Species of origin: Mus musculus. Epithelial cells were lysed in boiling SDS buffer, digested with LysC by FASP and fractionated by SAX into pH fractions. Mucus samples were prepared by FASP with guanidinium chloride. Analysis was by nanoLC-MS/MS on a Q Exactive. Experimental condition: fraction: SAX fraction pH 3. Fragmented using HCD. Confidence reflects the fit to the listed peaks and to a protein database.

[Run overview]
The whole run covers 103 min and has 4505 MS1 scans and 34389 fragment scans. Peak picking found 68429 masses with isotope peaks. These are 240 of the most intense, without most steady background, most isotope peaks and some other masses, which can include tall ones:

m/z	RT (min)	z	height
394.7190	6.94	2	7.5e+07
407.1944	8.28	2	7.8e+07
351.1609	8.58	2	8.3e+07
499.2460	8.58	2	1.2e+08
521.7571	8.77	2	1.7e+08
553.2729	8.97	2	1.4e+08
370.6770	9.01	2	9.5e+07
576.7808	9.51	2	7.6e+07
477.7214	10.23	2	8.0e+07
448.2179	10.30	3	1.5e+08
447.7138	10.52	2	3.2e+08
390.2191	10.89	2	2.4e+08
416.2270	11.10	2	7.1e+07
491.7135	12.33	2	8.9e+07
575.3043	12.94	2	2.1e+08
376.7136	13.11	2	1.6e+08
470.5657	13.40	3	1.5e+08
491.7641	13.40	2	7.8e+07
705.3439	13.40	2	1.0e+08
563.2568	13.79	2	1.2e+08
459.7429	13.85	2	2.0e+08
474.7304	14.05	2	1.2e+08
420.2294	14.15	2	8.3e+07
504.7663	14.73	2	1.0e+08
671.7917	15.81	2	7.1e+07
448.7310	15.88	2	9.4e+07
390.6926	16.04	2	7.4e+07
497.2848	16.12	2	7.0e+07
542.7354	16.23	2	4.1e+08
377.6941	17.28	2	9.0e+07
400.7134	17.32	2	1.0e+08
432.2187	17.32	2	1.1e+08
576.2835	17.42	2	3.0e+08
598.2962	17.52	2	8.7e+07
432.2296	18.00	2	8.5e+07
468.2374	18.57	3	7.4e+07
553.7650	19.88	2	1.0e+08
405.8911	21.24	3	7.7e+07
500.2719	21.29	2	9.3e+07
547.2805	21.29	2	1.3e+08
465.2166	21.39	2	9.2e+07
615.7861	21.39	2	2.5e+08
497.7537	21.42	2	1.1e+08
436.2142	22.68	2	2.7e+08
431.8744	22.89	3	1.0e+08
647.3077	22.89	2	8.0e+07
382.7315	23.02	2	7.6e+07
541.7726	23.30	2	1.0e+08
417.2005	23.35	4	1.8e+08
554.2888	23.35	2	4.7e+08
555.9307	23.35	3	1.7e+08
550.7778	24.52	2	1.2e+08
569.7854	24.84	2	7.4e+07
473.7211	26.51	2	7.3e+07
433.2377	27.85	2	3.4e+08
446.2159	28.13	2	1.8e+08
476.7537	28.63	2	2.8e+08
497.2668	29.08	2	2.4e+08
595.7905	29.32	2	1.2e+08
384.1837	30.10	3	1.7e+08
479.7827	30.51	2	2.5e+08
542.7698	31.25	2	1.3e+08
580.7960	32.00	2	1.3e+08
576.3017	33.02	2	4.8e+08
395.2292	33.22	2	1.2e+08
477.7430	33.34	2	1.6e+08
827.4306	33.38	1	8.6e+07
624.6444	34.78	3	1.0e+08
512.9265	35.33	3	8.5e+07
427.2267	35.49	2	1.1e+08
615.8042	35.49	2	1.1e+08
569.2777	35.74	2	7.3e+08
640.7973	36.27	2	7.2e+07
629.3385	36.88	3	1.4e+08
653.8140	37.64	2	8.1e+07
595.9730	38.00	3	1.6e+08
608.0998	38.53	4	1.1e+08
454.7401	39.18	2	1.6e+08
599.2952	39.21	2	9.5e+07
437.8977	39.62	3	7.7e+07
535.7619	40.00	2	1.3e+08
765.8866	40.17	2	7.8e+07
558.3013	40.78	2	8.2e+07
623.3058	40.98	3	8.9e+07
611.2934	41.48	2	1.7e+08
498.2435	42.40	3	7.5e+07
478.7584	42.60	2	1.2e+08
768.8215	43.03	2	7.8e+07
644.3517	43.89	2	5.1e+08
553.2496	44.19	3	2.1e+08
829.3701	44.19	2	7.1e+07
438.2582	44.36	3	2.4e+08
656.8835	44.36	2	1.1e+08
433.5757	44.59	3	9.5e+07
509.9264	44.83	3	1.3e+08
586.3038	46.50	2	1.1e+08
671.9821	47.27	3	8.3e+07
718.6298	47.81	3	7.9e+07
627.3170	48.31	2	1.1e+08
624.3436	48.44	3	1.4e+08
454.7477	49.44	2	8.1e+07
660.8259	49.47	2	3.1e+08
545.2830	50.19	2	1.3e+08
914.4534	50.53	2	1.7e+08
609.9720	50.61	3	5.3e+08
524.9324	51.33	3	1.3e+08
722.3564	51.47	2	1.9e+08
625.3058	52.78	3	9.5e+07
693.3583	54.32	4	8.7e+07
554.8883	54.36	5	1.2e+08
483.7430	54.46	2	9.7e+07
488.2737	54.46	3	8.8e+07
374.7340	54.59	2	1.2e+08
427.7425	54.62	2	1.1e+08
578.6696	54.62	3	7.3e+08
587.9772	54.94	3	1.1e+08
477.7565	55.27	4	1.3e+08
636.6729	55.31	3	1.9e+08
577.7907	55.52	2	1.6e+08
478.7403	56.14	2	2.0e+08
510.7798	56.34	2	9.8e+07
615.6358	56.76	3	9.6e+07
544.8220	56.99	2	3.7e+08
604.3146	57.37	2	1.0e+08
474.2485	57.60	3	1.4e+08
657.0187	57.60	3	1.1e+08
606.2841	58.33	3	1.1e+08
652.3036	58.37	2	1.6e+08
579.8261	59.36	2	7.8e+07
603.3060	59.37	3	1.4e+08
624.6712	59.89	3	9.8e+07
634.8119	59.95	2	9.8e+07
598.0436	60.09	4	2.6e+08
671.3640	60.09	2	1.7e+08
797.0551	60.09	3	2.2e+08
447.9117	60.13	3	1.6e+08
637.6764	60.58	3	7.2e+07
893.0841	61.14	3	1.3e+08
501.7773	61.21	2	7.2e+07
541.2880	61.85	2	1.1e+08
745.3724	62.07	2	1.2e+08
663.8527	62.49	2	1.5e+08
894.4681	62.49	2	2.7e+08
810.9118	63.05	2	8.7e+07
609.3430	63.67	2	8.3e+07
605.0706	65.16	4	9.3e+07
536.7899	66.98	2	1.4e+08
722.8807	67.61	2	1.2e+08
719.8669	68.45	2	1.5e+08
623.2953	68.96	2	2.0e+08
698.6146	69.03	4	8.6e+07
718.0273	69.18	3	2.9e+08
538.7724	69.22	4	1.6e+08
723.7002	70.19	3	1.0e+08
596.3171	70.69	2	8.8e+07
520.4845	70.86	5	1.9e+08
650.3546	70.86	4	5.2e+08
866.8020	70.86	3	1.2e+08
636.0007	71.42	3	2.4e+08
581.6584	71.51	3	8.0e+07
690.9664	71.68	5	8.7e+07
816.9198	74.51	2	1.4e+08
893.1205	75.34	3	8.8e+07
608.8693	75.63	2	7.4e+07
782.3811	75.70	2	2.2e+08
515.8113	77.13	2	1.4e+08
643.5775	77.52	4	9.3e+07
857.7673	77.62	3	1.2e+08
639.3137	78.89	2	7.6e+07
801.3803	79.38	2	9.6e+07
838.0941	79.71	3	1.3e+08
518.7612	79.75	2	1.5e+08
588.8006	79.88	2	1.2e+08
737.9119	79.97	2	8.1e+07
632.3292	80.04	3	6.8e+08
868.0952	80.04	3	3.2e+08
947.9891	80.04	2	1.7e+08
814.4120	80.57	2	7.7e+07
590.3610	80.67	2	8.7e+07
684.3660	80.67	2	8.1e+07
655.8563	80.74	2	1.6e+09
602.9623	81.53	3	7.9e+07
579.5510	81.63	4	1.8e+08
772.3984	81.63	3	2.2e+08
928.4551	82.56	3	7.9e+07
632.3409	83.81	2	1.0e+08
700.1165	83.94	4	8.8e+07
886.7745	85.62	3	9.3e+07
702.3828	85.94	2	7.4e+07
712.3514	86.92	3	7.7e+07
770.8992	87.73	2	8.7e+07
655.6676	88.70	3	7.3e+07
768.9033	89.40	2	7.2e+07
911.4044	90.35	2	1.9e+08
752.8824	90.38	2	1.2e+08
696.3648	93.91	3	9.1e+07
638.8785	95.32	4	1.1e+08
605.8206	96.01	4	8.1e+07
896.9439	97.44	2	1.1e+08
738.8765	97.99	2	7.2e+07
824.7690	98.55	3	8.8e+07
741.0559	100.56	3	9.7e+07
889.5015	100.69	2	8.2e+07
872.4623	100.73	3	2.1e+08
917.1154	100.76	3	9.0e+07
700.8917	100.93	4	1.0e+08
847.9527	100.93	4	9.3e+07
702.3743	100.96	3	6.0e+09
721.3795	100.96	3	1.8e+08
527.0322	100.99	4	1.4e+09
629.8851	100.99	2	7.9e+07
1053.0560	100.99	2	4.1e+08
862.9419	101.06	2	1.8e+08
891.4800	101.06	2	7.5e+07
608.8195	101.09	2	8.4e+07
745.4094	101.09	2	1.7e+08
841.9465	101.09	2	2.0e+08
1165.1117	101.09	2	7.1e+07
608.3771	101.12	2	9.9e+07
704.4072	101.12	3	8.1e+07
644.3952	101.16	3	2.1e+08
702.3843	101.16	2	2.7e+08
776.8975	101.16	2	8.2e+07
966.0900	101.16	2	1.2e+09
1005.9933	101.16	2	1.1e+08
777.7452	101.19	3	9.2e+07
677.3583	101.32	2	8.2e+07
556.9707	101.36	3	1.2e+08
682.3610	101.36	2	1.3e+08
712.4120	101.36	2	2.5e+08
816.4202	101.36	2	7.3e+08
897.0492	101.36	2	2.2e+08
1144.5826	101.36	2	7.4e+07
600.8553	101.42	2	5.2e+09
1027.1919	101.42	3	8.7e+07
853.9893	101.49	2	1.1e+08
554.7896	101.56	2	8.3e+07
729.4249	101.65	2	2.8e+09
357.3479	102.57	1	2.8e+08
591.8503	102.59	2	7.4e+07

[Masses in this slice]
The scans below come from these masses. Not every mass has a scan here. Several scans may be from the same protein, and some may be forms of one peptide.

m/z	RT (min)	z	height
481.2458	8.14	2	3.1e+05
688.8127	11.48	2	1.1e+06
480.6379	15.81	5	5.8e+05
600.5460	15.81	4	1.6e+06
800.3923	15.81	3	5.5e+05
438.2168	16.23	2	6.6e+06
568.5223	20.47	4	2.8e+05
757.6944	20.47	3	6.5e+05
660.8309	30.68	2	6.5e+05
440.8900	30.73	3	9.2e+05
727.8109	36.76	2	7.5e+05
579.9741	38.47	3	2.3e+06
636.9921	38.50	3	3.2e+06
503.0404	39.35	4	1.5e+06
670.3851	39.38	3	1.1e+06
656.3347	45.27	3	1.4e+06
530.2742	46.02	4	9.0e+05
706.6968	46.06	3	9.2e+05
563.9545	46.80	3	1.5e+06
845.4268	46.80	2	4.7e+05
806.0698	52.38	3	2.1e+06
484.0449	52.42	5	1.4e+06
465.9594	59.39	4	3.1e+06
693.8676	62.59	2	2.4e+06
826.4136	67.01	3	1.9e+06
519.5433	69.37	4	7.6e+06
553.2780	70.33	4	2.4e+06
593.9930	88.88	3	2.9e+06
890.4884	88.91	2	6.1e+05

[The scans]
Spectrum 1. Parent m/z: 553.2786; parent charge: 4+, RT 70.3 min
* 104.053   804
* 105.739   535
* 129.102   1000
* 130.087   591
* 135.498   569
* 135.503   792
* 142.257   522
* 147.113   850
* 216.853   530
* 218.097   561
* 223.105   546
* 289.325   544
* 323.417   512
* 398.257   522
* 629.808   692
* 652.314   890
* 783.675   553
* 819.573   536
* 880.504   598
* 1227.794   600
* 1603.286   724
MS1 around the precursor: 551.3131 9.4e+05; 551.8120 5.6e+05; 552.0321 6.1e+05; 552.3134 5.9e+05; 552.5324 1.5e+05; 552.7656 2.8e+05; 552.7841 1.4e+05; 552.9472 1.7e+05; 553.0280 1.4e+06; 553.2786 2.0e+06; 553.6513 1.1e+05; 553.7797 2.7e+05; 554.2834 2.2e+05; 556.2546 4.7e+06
Peak identities: -
Peptide: no reliable match

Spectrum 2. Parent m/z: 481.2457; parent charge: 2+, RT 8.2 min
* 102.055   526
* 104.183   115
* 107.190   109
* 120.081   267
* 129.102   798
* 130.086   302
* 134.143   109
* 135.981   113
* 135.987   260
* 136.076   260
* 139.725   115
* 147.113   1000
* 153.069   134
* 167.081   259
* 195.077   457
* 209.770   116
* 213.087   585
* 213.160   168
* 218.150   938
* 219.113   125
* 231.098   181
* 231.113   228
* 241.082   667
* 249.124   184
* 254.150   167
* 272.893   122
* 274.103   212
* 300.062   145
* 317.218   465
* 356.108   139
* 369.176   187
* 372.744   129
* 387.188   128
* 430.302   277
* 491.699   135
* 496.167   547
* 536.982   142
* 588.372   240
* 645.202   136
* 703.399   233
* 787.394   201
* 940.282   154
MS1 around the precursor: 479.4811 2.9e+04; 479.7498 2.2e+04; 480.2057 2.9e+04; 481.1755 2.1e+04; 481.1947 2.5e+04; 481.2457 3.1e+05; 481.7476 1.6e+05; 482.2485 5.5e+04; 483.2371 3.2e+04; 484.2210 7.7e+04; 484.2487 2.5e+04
Peak identities: [(147.11, "y(1) +K"), (218.15, "y(2) +A"), (317.22, "y(3) +V"), (430.30, "y(4) +L"), (588.37, "y(6) +GT"), (703.40, "y(7) +D"), (129.10, "y(1)-H2O"), (130.09, "y(1)-NH3"), (241.08, "b(2)-H2O"), (356.11, "b(3)-H2O"), (102.06, "a(1)"), (231.10, "a(2)"), (213.16, "int LV"), (274.10, "int DGT"), (387.19, "int DGTL")]
Peptide: EEDGTLVAK
Est. probability: 0.99
Protein: Protein adenylyltransferase SelO, mitochondrial (Selenoo, Q9DBC0)

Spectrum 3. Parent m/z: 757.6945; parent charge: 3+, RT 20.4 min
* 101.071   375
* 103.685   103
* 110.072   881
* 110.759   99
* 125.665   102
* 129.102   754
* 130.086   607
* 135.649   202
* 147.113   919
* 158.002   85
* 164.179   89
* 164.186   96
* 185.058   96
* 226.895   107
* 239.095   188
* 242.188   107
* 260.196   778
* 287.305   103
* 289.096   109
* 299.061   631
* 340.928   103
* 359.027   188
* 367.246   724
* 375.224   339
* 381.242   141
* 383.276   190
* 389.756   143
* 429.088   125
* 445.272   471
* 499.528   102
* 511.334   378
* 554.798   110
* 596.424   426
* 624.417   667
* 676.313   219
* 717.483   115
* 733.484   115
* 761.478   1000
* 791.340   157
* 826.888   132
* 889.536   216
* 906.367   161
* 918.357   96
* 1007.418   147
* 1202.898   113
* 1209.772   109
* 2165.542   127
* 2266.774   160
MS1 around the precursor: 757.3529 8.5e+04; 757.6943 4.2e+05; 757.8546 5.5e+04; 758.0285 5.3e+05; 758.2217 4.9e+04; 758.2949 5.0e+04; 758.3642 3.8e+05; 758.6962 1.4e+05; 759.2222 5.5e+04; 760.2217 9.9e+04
Peak identities: [(147.11, "y(1) +K"), (260.20, "y(2) +L"), (375.22, "y(3) +D"), (676.31, "y(6) +GED"), (791.34, "y(7) +D"), (906.37, "y(8) +D"), (1007.42, "y(9) +T"), (383.28, "b(3) +ILR"), (511.33, "b(4) +Q"), (624.42, "b(5) +L"), (761.48, "b(6) +H"), (381.24, "b(6)^2+"), (889.54, "b(7) +Q"), (445.27, "b(7)^2+"), (826.89, "b(14)^2+"), (129.10, "y(1)-H2O"), (130.09, "y(1)-NH3"), (242.19, "y(2)-H2O"), (596.42, "a(5)"), (733.48, "a(6)"), (289.10, "int C[+57.0215]Q"), (101.07, "Q immonium"), (110.07, "H immonium")]
Peptide: ILRQLHQSC[+57.0215]QTDDGEDDLK
Est. probability: 0.99
Protein: COP9 signalosome complex subunit 2 (Cops2, P61202)

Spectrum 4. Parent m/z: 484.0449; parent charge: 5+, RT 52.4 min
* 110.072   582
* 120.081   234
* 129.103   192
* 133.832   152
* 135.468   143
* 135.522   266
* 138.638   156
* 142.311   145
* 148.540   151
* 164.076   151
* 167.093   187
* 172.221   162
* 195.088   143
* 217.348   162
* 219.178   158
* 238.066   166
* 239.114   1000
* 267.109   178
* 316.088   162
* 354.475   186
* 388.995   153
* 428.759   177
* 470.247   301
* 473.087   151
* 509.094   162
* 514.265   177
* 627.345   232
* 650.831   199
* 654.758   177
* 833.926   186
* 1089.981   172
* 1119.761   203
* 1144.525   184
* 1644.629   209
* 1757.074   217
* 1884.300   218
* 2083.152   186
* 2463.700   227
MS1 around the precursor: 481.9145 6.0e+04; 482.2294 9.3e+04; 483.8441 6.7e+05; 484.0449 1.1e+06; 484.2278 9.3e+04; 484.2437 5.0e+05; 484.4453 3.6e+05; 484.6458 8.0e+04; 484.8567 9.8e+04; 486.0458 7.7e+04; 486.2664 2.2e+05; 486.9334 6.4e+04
Peak identities: [(514.27, "y(4)"), (627.35, "y(5) +L"), (239.11, "b(2) +TH"), (470.25, "b(8)^2+"), (650.83, "b(11)^2+ +FVD"), (129.10, "y(1)-H2O"), (110.07, "H immonium"), (120.08, "F immonium")]
Peptide: THIC[+57.0215]VTRAFVDSC[+57.0215]LQLHETK isolated at M+1
Est. probability: 0.90
Protein: Long-chain specific acyl-CoA dehydrogenase, mitochondrial (Acadl, P51174)

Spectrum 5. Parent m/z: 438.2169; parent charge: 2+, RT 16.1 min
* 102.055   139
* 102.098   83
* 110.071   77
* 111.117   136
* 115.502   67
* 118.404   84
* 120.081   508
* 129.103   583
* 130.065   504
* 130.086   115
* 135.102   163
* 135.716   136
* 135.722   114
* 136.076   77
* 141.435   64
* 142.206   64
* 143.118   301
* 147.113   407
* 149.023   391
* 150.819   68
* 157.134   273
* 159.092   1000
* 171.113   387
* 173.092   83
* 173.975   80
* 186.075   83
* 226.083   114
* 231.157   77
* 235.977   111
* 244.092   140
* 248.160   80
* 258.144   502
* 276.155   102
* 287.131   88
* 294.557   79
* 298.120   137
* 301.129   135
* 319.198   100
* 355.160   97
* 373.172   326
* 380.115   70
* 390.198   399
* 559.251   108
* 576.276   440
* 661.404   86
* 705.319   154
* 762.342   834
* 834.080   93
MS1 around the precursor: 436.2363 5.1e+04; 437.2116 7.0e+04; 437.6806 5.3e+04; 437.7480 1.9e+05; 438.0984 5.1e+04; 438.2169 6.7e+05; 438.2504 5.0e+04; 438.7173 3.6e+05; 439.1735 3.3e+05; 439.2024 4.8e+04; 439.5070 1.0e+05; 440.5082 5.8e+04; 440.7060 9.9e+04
Peak identities: [(147.11, "y(1) +K"), (276.16, "y(2) +E"), (390.20, "y(3) +N"), (576.28, "y(4) +W"), (705.32, "y(5) +E"), (762.34, "y(6) +G"), (171.11, "b(2) +LG"), (129.10, "y(1)-H2O"), (130.09, "y(1)-NH3"), (258.14, "y(2)-H2O"), (373.17, "y(3)-NH3"), (559.25, "y(4)-NH3"), (143.12, "a(2)"), (226.08, "int NE-H2O"), (244.09, "int NE"), (301.13, "int WN"), (102.06, "E immonium"), (159.09, "W immonium")]
Peptide: LGEWNEK
Est. probability: 0.99
Protein: Tumor protein D54 (Tpd52l2, Q9CYZ2)

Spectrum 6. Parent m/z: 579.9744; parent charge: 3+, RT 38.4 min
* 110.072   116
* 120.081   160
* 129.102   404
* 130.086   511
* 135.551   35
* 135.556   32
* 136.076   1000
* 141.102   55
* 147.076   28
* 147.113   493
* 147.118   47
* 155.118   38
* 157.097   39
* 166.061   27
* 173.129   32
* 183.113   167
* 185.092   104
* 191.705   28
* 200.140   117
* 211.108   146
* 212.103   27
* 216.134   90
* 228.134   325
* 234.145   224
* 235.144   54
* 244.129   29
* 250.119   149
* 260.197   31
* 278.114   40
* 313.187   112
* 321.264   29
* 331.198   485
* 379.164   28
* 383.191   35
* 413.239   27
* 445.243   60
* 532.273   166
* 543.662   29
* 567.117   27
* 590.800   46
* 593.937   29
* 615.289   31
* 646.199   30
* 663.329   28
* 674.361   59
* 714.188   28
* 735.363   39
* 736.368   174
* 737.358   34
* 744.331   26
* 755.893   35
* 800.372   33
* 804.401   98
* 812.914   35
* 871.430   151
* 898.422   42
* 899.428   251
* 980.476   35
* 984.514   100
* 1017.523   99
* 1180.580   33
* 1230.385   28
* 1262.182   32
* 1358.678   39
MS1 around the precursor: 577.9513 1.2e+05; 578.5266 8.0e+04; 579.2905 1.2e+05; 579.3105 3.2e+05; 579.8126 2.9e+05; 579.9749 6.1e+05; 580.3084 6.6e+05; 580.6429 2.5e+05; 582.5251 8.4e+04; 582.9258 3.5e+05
Peak identities: [(147.11, "y(1) +K"), (234.15, "y(2) +S"), (331.20, "y(3) +P"), (445.24, "y(4) +N"), (532.27, "y(5) +S"), (674.36, "y(11)^2+"), (755.89, "y(12)^2+ +Y"), (812.91, "y(13)^2+ +N"), (228.13, "b(2) +IN"), (129.10, "y(1)-H2O"), (130.09, "y(1)-NH3"), (216.13, "y(2)-H2O"), (313.19, "y(3)-H2O"), (157.10, "y(3)-H2O^2+"), (804.40, "y(13)-NH3^2+"), (211.11, "b(2)-NH3"), (200.14, "a(2)"), (185.09, "int PS"), (212.10, "int NP"), (250.12, "int NY-CO"), (278.11, "int NY"), (110.07, "H immonium"), (120.08, "F immonium"), (136.08, "Y immonium")]
Peptide: INYVFRHYISNPSK
Est. probability: 0.99
Protein: UDP-glucose:glycoprotein glucosyltransferase 1 (Uggt1, Q6P5E4)

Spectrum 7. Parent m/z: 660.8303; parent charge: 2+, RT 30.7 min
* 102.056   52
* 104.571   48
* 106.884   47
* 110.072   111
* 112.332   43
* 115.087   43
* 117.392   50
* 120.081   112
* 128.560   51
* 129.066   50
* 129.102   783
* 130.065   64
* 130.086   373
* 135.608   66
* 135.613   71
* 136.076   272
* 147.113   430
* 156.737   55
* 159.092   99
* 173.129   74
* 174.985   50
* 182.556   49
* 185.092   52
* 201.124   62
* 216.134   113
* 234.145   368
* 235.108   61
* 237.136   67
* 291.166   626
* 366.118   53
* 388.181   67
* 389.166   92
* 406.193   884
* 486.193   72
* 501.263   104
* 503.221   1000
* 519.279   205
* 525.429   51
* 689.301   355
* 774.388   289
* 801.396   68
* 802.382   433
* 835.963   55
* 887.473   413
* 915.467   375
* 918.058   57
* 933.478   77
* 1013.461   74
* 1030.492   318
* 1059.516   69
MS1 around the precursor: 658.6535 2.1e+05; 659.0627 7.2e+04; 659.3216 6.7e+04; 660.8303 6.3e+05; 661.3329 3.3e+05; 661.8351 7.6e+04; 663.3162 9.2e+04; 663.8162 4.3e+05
Peak identities: [(147.11, "y(1) +K"), (234.15, "y(2) +S"), (291.17, "y(3) +G"), (406.19, "y(4) +N[+0.9840]"), (519.28, "y(5) +L"), (933.48, "y(8) +DWI"), (503.22, "b(5)"), (689.30, "b(6) +W"), (802.38, "b(7) +I"), (915.47, "b(8) +L"), (1030.49, "b(9) +N[+0.9840]"), (129.10, "y(1)-H2O"), (130.09, "y(1)-NH3"), (216.13, "y(2)-H2O"), (388.18, "y(4)-H2O"), (389.17, "y(4)-NH3"), (501.26, "y(5)-H2O"), (1059.52, "y(10)-H2O"), (486.19, "b(5)-NH3"), (1013.46, "b(9)-NH3"), (774.39, "a(7)"), (887.47, "a(8)"), (159.09, "W immonium")]
Peptide: RSGSDWILN[+0.9840]GSK
Est. probability: 0.99
Protein: Long-chain specific acyl-CoA dehydrogenase, mitochondrial (Acadl, P51174)

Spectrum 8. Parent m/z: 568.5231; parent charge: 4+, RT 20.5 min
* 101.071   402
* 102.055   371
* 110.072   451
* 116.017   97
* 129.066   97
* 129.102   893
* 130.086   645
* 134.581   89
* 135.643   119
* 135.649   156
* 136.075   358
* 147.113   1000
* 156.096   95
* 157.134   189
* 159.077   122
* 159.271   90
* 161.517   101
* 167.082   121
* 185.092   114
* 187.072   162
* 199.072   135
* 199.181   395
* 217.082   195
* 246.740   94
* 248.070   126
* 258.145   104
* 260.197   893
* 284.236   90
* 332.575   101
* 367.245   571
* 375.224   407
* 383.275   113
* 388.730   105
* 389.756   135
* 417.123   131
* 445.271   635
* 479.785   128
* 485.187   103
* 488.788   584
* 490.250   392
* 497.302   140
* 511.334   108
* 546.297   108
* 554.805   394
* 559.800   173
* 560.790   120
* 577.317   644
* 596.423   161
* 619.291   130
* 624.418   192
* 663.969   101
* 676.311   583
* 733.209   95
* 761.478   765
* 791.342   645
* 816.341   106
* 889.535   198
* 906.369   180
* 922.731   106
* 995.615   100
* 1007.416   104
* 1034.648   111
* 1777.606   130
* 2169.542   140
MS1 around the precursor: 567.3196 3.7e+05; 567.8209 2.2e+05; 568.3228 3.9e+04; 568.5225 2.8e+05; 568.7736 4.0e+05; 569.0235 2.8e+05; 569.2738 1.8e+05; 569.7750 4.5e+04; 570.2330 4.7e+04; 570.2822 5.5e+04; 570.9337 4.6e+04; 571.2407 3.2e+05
The same neutral mass as scan 3, at another charge and at about the same time. The peaks in common include scan 3's b(7)^2+, y(1), y(2), y(3), y(6), y(7), y(8) and y(9).
Peak identities: [(147.11, "y(1) +K"), (260.20, "y(2) +L"), (375.22, "y(3) +D"), (490.25, "y(4) +D"), (619.29, "y(5) +E"), (676.31, "y(6) +G"), (791.34, "y(7) +D"), (906.37, "y(8) +D"), (1007.42, "y(9) +T"), (383.28, "b(3) +ILR"), (511.33, "b(4) +Q"), (624.42, "b(5) +L"), (761.48, "b(6) +H"), (889.54, "b(7) +Q"), (445.27, "b(7)^2+"), (488.79, "b(8)^2+ +S"), (129.10, "y(1)-H2O"), (130.09, "y(1)-NH3"), (479.79, "b(8)-H2O^2+"), (559.80, "b(9)-H2O^2+"), (199.18, "a(2)"), (596.42, "a(5)"), (159.08, "int GE-CO"), (187.07, "int GE"), (199.07, "int TD-H2O"), (217.08, "int TD"), (248.07, "int SC[+57.0215]"), (417.12, "int DDGE"), (101.07, "Q immonium"), (102.06, "E immonium"), (110.07, "H immonium")]
Peptide: ILRQLHQSC[+57.0215]QTDDGEDDLK
Est. probability: 0.99
Protein: COP9 signalosome complex subunit 2 (Cops2, P61202)

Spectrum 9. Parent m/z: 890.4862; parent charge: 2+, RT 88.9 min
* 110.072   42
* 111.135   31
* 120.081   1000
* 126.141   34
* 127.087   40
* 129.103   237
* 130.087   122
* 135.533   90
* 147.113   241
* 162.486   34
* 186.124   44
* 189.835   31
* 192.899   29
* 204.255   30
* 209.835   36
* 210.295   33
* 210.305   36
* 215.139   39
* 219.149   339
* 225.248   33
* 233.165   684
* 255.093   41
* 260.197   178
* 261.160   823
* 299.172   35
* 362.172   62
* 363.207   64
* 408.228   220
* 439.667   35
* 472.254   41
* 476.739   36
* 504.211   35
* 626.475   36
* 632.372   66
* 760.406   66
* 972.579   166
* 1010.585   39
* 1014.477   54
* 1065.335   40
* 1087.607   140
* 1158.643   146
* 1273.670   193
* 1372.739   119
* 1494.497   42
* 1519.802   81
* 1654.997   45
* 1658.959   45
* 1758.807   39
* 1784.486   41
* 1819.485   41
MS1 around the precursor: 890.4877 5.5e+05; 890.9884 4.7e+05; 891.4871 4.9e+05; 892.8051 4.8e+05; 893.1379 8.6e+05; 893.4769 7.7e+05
Peak identities: [(147.11, "y(1) +K"), (260.20, "y(2) +L"), (632.37, "y(5) +RTD"), (972.58, "y(8) +QIV"), (1087.61, "y(9) +D"), (1158.64, "y(10) +A"), (1273.67, "y(11) +D"), (1372.74, "y(12) +V"), (1519.80, "y(13) +F"), (760.41, "y(13)^2+"), (261.16, "b(2) +FL"), (408.23, "b(3) +F"), (129.10, "y(1)-H2O"), (130.09, "y(1)-NH3"), (233.17, "a(2)"), (362.17, "int FVD"), (120.08, "F immonium")]
Peptide: FLFVDADQIVRTDLK
Est. probability: 0.99
Protein: UDP-glucose:glycoprotein glucosyltransferase 1 (Uggt1, Q6P5E4)

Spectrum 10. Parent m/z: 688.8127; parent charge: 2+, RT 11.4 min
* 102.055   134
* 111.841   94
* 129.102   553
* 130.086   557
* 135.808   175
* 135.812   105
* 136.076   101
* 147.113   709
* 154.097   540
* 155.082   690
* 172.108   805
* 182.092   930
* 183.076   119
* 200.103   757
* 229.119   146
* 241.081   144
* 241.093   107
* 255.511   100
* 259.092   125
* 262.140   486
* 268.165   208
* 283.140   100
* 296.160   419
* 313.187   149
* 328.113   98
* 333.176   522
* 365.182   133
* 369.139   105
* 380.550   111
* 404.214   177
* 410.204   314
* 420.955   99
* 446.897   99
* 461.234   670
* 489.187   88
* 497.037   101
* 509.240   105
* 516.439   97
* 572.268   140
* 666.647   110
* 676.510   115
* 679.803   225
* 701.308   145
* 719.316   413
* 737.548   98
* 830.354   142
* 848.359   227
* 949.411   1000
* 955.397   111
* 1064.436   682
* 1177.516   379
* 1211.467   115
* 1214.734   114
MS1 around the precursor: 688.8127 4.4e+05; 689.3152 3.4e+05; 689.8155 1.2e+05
Peak identities: [(147.11, "y(1) +K"), (262.14, "y(2) +D"), (333.18, "y(3) +A"), (404.21, "y(4) +A"), (461.23, "y(5) +G"), (719.32, "y(7) +EE"), (848.36, "y(8) +E"), (949.41, "y(9) +T"), (1064.44, "y(10) +D"), (1177.52, "y(11) +L"), (200.10, "b(2) +QA"), (313.19, "b(3) +L"), (129.10, "y(1)-H2O"), (130.09, "y(1)-NH3"), (572.27, "y(6)-H2O"), (701.31, "y(7)-H2O"), (830.35, "y(8)-H2O"), (182.09, "b(2)-H2O"), (183.08, "b(2)-NH3"), (296.16, "b(3)-NH3"), (410.20, "b(4)-H2O"), (955.40, "b(9)-H2O"), (172.11, "a(2)"), (679.80, "p-H2O^2+"), (229.12, "int LD"), (241.08, "int EE-H2O"), (259.09, "int EE"), (102.06, "E immonium")]
Peptide: QALDTEEEGAADK
Est. probability: 0.99
Protein: Reticulophagy regulator 2 (Retreg2, Q6NS82)

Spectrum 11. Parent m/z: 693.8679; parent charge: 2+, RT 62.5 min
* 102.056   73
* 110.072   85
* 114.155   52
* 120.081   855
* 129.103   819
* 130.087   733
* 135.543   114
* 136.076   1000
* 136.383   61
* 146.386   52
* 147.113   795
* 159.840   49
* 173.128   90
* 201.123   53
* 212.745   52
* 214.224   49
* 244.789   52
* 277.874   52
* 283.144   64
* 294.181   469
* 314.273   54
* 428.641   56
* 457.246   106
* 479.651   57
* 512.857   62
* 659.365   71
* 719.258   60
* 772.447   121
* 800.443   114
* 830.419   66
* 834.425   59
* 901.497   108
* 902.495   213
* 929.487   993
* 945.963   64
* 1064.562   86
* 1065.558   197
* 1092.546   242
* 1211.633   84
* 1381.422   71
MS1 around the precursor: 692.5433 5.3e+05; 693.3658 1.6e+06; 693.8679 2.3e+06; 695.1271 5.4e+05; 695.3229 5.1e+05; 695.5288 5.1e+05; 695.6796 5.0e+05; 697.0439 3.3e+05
Peak identities: [(147.11, "y(1) +K"), (294.18, "y(2) +F"), (457.25, "y(3) +Y"), (201.12, "b(2) +VT"), (800.44, "b(7)"), (929.49, "b(8) +E"), (1092.55, "b(9) +Y"), (129.10, "y(1)-H2O"), (130.09, "y(1)-NH3"), (173.13, "a(2)"), (772.45, "a(7)"), (901.50, "a(8)"), (1064.56, "a(9)"), (102.06, "E immonium"), (120.08, "F immonium"), (136.08, "Y immonium"), (902.50, "a(8) isotope"), (1065.56, "a(9) isotope")]
Peptide: VTC[+57.0215]RGLLEYFK isolated at M+1
Est. probability: 0.99
Protein: Atlastin-3 (Atl3, Q91YH5)

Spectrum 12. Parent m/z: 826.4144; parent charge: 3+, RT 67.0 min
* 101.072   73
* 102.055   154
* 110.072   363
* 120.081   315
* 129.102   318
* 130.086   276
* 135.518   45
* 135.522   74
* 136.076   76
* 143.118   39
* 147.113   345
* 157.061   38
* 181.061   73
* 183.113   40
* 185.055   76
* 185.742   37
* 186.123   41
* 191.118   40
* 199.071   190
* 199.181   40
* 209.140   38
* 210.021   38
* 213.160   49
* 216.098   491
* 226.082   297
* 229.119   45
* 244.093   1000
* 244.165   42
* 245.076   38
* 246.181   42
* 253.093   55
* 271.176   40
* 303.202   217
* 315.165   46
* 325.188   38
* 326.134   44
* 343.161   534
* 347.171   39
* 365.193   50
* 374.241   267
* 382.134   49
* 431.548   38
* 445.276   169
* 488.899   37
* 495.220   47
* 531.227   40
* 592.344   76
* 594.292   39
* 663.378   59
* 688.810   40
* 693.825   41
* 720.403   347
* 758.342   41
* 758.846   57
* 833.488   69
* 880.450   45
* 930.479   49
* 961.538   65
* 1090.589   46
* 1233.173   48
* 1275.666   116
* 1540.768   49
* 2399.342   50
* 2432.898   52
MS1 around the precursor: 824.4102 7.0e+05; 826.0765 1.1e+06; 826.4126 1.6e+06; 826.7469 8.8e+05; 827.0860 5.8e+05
Peak identities: [(147.11, "y(1) +K"), (246.18, "y(2) +V"), (303.20, "y(3) +G"), (374.24, "y(4) +A"), (445.28, "y(5) +A"), (592.34, "y(6) +F"), (663.38, "y(7) +A"), (720.40, "y(8) +G"), (833.49, "y(9) +L"), (961.54, "y(10) +Q"), (1090.59, "y(11) +E"), (1275.67, "y(13) +NA"), (244.09, "b(2) +NE"), (343.16, "b(3) +V"), (693.83, "b(12)^2+"), (758.34, "b(13)^2+ +E"), (129.10, "y(1)-H2O"), (130.09, "y(1)-NH3"), (880.45, "y(17)-NH3^2+"), (226.08, "b(2)-H2O"), (326.13, "b(3)-NH3"), (216.10, "a(2)"), (315.17, "a(3)"), (213.16, "int VL"), (229.12, "int EV"), (245.08, "int ED"), (253.09, "int DH"), (347.17, "int GAFA"), (365.19, "int HVQ"), (382.13, "int EDH"), (495.22, "int LEDH"), (101.07, "Q immonium"), (102.06, "E immonium"), (110.07, "H immonium"), (120.08, "F immonium"), (758.85, "b(13)^2+ isotope")]
Peptide: NEVLEDHVQHNAEQLGAFAAGVK isolated at M+1
Est. probability: 0.99
Protein: Conserved oligomeric Golgi complex subunit 3 (Cog3, Q8CI04)

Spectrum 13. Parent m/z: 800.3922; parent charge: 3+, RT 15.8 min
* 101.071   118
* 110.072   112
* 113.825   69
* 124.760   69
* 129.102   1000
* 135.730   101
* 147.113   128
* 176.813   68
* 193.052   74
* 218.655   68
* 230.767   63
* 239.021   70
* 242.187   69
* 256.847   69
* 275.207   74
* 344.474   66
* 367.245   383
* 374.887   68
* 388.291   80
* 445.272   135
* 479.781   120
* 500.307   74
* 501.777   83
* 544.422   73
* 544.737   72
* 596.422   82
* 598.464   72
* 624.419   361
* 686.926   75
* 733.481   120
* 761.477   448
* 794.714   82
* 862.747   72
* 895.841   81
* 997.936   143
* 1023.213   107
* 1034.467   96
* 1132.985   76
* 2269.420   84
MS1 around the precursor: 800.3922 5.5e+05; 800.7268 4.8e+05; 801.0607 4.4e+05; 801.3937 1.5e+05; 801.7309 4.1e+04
Compared with scan 8, the neutral mass is about 128.09 Da heavier. The peaks in common include that scan's b(5), b(6), b(7)^2+ and y(1). Shifted by that mass: scan 8's y(2) to 388.29 (y(3) here), y(8) to 1034.47 (y(9) here).
Peak identities: [(147.11, "y(1) +K"), (275.21, "y(2) +K"), (388.29, "y(3) +L"), (1034.47, "y(9)"), (624.42, "b(5)"), (761.48, "b(6) +H"), (445.27, "b(7)^2+ +Q"), (129.10, "y(1)-H2O"), (479.78, "b(8)-H2O^2+"), (997.94, "b(17)-NH3^2+"), (596.42, "a(5)"), (733.48, "a(6)"), (794.71, "p-NH3^3+"), (101.07, "Q immonium"), (110.07, "H immonium")]
Peptide: ILRQLHQSC[+57.0215]QTDDGEDDLKK
Est. probability: 0.90
Protein: COP9 signalosome complex subunit 2 (Cops2, P61202)

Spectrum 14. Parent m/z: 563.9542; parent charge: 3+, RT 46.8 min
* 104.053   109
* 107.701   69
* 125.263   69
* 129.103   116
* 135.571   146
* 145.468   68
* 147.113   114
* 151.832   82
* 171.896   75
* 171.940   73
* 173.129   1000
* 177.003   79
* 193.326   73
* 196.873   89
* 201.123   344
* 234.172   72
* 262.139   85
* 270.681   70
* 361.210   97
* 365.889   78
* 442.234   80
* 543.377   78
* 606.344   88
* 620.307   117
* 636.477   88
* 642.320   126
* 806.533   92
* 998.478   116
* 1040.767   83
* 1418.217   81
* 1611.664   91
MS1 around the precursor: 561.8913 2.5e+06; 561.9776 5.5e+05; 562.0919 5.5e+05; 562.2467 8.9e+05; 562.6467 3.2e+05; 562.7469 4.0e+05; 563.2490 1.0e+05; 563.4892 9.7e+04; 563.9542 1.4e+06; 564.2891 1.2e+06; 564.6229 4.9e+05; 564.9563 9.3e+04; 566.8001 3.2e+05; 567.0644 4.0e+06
Peak identities: [(147.11, "y(1) +K"), (262.14, "y(2) +D"), (361.21, "y(3) +V"), (620.31, "y(6) +GAM"), (201.12, "b(2) +SL"), (129.10, "y(1)-H2O"), (173.13, "a(2)"), (104.05, "M immonium")]
Peptide: SLDVRQEELGAMVDK
Est. probability: 0.90
Protein: Huntingtin-interacting protein 1-related protein (Hip1r, Q9JKY5)

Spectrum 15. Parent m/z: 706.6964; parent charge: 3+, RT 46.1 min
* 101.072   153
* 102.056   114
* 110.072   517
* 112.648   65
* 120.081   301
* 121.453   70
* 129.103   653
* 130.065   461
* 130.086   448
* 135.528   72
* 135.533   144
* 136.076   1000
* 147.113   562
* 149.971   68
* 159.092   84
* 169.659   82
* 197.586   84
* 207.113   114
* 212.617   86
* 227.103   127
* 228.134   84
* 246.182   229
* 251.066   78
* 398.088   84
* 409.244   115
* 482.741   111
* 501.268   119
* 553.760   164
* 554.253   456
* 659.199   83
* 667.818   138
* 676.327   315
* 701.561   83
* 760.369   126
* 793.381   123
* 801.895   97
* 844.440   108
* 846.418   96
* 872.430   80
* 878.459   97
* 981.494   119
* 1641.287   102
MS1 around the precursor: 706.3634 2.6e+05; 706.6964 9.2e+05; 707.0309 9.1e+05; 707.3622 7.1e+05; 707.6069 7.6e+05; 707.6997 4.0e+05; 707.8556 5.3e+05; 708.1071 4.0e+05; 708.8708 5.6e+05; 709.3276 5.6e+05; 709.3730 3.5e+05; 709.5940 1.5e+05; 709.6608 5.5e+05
Peak identities: [(147.11, "y(1) +K"), (246.18, "y(2) +V"), (409.24, "y(3) +Y"), (760.37, "y(13)^2+"), (872.43, "b(7)"), (676.33, "b(11)^2+"), (129.10, "y(1)-H2O"), (130.09, "y(1)-NH3"), (878.46, "y(8)-NH3"), (553.76, "b(9)-H2O^2+"), (554.25, "b(9)-NH3^2+"), (667.82, "b(11)-NH3^2+"), (846.42, "b(15)-H2O^2+"), (101.07, "a(1)"), (844.44, "a(7)"), (228.13, "int NL"), (110.07, "H immonium"), (136.08, "Y immonium"), (159.09, "W immonium")]
Peptide: QNLSRSWHDVQVSTAYVK
Est. probability: 0.90
Protein: Tumor protein D54 (Tpd52l2, Q9CYZ2)

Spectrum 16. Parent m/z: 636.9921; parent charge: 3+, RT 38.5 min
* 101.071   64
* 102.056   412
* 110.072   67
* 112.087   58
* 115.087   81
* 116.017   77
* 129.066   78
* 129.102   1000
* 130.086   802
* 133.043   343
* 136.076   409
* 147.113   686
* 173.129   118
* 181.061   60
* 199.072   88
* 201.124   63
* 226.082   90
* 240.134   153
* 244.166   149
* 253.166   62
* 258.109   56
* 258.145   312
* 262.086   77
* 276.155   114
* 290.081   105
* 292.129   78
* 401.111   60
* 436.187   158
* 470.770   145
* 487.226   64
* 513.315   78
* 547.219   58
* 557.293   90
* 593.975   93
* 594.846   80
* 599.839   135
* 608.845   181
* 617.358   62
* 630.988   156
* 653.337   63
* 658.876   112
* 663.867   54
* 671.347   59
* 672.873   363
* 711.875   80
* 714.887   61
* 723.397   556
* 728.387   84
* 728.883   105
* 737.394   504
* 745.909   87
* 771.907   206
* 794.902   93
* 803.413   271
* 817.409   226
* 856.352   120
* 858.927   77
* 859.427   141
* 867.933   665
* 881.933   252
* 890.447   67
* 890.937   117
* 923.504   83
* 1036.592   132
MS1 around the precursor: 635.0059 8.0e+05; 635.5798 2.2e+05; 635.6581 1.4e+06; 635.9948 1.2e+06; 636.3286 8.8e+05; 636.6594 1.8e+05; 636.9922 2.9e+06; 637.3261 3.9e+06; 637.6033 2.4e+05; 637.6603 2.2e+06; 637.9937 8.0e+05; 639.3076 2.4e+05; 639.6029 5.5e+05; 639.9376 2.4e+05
Peak identities: [(147.11, "y(1) +K"), (276.16, "y(2) +E"), (436.19, "y(3) +C[+57.0215]"), (856.35, "y(6) +YQE"), (711.88, "y(11)^2+"), (593.98, "y(14)^3+ +NSR"), (487.23, "b(4)"), (671.35, "b(6) +AL"), (470.77, "b(8)^2+ +LR"), (608.85, "b(10)^2+ +LY"), (672.87, "b(11)^2+ +Q"), (737.39, "b(12)^2+ +E"), (817.41, "b(13)^2+ +C[+57.0215]"), (881.93, "b(14)^2+ +E"), (129.10, "y(1)-H2O"), (130.09, "y(1)-NH3"), (258.15, "y(2)-H2O"), (547.22, "y(4)-H2O"), (226.08, "b(2)-H2O"), (653.34, "b(6)-H2O"), (923.50, "b(8)-NH3"), (1036.59, "b(9)-NH3"), (599.84, "b(10)-H2O^2+"), (663.87, "b(11)-H2O^2+"), (728.39, "b(12)-H2O^2+"), (728.88, "b(12)-NH3^2+"), (102.06, "a(1)"), (630.99, "p-H2O^3+"), (258.11, "int QE"), (262.09, "int EC[+57.0215]-CO"), (290.08, "int EC[+57.0215]"), (292.13, "int YQ"), (101.07, "Q immonium"), (112.09, "R-NH3 immonium"), (133.04, "C(cam) immonium"), (136.08, "Y immonium")]
Peptide: ENSRALLRLYQEC[+57.0215]EK
Est. probability: 0.99
Protein: Heat shock 70 kDa protein 4L (Hspa4l, P48722)

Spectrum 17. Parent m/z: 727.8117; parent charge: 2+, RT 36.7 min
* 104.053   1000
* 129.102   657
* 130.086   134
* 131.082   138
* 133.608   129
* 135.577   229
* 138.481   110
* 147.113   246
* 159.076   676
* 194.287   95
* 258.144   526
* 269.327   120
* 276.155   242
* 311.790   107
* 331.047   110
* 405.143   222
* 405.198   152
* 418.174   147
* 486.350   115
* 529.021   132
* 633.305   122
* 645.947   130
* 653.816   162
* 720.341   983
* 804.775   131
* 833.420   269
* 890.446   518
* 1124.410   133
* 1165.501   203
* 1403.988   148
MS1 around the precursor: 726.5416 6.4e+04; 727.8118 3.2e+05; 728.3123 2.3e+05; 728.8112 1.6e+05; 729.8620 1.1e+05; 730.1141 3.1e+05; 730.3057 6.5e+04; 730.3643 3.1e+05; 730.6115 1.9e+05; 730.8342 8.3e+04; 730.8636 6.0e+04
Peak identities: [(147.11, "y(1) +K"), (276.16, "y(2) +E"), (405.20, "y(3) +E"), (633.31, "y(5) +LD"), (720.34, "y(6) +S"), (833.42, "y(7) +L"), (890.45, "y(8) +G"), (1165.50, "y(10) +DC[+57.0215]"), (159.08, "b(2) +TG"), (405.14, "b(4) +MD"), (129.10, "y(1)-H2O"), (130.09, "y(1)-NH3"), (258.14, "y(2)-H2O"), (131.08, "a(2)"), (418.17, "int C[+57.0215]GLS"), (104.05, "M immonium")]
Peptide: TGMDC[+57.0215]GLSLDEEK
Est. probability: 0.99
Protein: Translation initiation factor IF-2, mitochondrial (Mtif2, Q91YJ5)

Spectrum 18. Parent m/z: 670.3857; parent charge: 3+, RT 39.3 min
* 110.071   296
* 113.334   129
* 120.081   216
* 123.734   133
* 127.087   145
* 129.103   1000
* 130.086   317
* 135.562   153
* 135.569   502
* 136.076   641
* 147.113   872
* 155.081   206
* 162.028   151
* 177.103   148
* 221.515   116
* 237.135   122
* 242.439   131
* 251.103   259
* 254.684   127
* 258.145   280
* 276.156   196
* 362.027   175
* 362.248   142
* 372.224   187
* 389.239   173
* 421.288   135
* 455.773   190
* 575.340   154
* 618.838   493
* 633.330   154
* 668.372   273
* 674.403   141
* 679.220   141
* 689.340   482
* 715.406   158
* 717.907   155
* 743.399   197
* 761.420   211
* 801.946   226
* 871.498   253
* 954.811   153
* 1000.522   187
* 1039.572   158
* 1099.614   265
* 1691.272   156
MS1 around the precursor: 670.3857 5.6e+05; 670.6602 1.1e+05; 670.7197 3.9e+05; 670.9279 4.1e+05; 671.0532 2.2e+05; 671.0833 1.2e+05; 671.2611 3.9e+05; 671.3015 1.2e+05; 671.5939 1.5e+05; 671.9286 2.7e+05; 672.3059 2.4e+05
Peak identities: [(147.11, "y(1) +K"), (276.16, "y(2) +E"), (389.24, "y(3) +L"), (575.34, "y(5) +SV"), (674.40, "y(6) +V"), (455.77, "y(8)^2+ +HV"), (1039.57, "y(9) +E"), (743.40, "b(7)"), (871.50, "b(8) +K"), (1099.61, "b(10) +VE"), (618.84, "b(11)^2+ +H"), (668.37, "b(12)^2+ +V"), (717.91, "b(13)^2+ +V"), (761.42, "b(14)^2+ +S"), (129.10, "y(1)-H2O"), (130.09, "y(1)-NH3"), (258.15, "y(2)-H2O"), (120.08, "b(2)-NH3^2+"), (801.95, "b(15)-H2O^2+"), (715.41, "a(7)"), (237.14, "int HV"), (110.07, "H immonium")]
Peptide: VRTGETVKVEHVVSVLEK
Est. probability: 0.99
Protein: UDP-glucose:glycoprotein glucosyltransferase 1 (Uggt1, Q6P5E4)

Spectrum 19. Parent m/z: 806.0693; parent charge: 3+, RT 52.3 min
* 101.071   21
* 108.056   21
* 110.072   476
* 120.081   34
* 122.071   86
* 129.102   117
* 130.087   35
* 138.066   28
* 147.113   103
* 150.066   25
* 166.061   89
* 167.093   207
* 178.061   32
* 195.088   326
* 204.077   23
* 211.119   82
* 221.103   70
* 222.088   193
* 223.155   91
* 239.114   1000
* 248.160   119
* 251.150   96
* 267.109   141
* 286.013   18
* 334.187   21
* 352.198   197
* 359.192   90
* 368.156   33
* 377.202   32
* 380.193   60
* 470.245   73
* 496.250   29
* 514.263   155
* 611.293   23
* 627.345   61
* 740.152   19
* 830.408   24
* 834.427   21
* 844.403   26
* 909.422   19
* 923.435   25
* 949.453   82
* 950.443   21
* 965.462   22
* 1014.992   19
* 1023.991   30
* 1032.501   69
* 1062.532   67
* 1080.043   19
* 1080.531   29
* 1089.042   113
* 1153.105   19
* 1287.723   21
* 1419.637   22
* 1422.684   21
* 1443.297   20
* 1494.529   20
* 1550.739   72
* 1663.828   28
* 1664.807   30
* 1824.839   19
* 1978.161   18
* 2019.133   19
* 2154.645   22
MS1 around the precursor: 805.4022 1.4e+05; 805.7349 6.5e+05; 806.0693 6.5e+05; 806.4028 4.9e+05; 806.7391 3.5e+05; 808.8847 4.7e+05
Peak identities: [(147.11, "y(1) +K"), (248.16, "y(2) +T"), (377.20, "y(3) +E"), (514.26, "y(4) +H"), (627.35, "y(5) +L"), (1032.50, "y(17)^2+"), (1089.04, "y(18)^2+ +I"), (239.11, "b(2) +TH"), (352.20, "b(3) +I"), (611.29, "b(5) +C[+57.0215]V"), (470.25, "b(8)^2+ +TRA"), (129.10, "y(1)-H2O"), (130.09, "y(1)-NH3"), (359.19, "y(3)-H2O"), (496.25, "y(4)-H2O"), (1023.99, "y(17)-NH3^2+"), (1080.04, "y(18)-H2O^2+"), (1080.53, "y(18)-NH3^2+"), (221.10, "b(2)-H2O"), (334.19, "b(3)-H2O"), (211.12, "a(2)"), (223.16, "int HI-CO"), (251.15, "int HI"), (267.11, "int HE"), (368.16, "int HET"), (380.19, "int LHE"), (101.07, "Q immonium"), (110.07, "H immonium"), (120.08, "F immonium")]
Peptide: THIC[+57.0215]VTRAFVDSC[+57.0215]LQLHETK isolated at M+1
Est. probability: 0.90
Protein: Long-chain specific acyl-CoA dehydrogenase, mitochondrial (Acadl, P51174)

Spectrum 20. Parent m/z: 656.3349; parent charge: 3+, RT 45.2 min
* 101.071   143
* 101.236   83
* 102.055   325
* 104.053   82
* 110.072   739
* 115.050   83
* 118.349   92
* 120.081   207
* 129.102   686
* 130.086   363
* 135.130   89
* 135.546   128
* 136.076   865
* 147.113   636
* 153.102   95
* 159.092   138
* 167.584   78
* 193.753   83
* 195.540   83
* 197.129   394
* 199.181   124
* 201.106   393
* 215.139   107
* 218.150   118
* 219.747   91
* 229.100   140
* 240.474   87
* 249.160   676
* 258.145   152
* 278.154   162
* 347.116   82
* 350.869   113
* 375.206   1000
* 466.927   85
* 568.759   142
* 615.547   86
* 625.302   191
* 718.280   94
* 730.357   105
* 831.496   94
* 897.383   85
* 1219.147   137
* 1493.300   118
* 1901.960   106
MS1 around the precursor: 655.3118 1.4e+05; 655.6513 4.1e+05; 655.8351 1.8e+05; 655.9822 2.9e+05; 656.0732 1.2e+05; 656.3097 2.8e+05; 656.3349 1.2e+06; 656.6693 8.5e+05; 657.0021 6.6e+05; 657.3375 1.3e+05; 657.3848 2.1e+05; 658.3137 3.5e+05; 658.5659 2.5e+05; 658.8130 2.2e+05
Peak identities: -
Peptide: no confident match

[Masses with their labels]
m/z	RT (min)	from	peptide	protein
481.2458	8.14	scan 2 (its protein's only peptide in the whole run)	EEDGTLVAK	Selenoo (rests on one peptide)
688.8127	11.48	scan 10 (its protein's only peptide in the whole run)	QALDTEEEGAADK	Retreg2 (rests on one peptide)
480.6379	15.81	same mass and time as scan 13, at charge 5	ILRQLHQSC[+57.0215]QTDDGEDDLKK	Cops2
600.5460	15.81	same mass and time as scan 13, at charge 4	ILRQLHQSC[+57.0215]QTDDGEDDLKK	Cops2
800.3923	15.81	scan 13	ILRQLHQSC[+57.0215]QTDDGEDDLKK	Cops2
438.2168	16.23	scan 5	LGEWNEK	Tpd52l2
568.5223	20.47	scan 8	ILRQLHQSC[+57.0215]QTDDGEDDLK	Cops2
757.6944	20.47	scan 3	ILRQLHQSC[+57.0215]QTDDGEDDLK	Cops2
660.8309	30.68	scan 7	RSGSDWILN[+0.9840]GSK	Acadl
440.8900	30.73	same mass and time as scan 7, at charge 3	RSGSDWILN[+0.9840]GSK	Acadl
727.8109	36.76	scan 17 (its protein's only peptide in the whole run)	TGMDC[+57.0215]GLSLDEEK	Mtif2 (rests on one peptide)
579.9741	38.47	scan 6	INYVFRHYISNPSK	Uggt1
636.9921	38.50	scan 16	ENSRALLRLYQEC[+57.0215]EK	Hspa4l
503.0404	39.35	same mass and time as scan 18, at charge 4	VRTGETVKVEHVVSVLEK	Uggt1
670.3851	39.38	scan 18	VRTGETVKVEHVVSVLEK	Uggt1
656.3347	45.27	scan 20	unknown	-
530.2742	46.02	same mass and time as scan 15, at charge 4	QNLSRSWHDVQVSTAYVK	Tpd52l2
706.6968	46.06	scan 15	QNLSRSWHDVQVSTAYVK	Tpd52l2
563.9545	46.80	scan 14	SLDVRQEELGAMVDK	Hip1r
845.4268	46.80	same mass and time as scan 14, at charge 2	SLDVRQEELGAMVDK	Hip1r
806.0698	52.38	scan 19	THIC[+57.0215]VTRAFVDSC[+57.0215]LQLHETK isolated at M+1	Acadl
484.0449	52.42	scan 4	THIC[+57.0215]VTRAFVDSC[+57.0215]LQLHETK isolated at M+1	Acadl
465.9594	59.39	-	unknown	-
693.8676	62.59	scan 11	VTC[+57.0215]RGLLEYFK isolated at M+1	Atl3
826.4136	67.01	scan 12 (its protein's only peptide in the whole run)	NEVLEDHVQHNAEQLGAFAAGVK isolated at M+1	Cog3 (rests on one peptide)
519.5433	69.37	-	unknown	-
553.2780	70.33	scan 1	unknown	-
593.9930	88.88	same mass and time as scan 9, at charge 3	FLFVDADQIVRTDLK	Uggt1
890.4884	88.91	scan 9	FLFVDADQIVRTDLK	Uggt1

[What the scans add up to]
- Scans 3, 8 and 13: 2 peptides of COP9 signalosome complex subunit 2 (Cops2, P61202). These scans cover residues 171-190 of its 443 residues.
- Scans 4, 7 and 19: 2 peptides of Long-chain specific acyl-CoA dehydrogenase, mitochondrial (Acadl, P51174). These scans cover residues 190-201 and 339-358 of its 430 residues.
- Scans 5 and 15: 2 peptides of Tumor protein D54 (Tpd52l2, Q9CYZ2). These scans cover residues 91-108 and 113-119 of its 220 residues.
- Scans 6, 9 and 18: 3 peptides of UDP-glucose:glycoprotein glucosyltransferase 1 (Uggt1, Q6P5E4). These scans cover residues 223-236, 578-595 and 1354-1368 of its 1551 residues.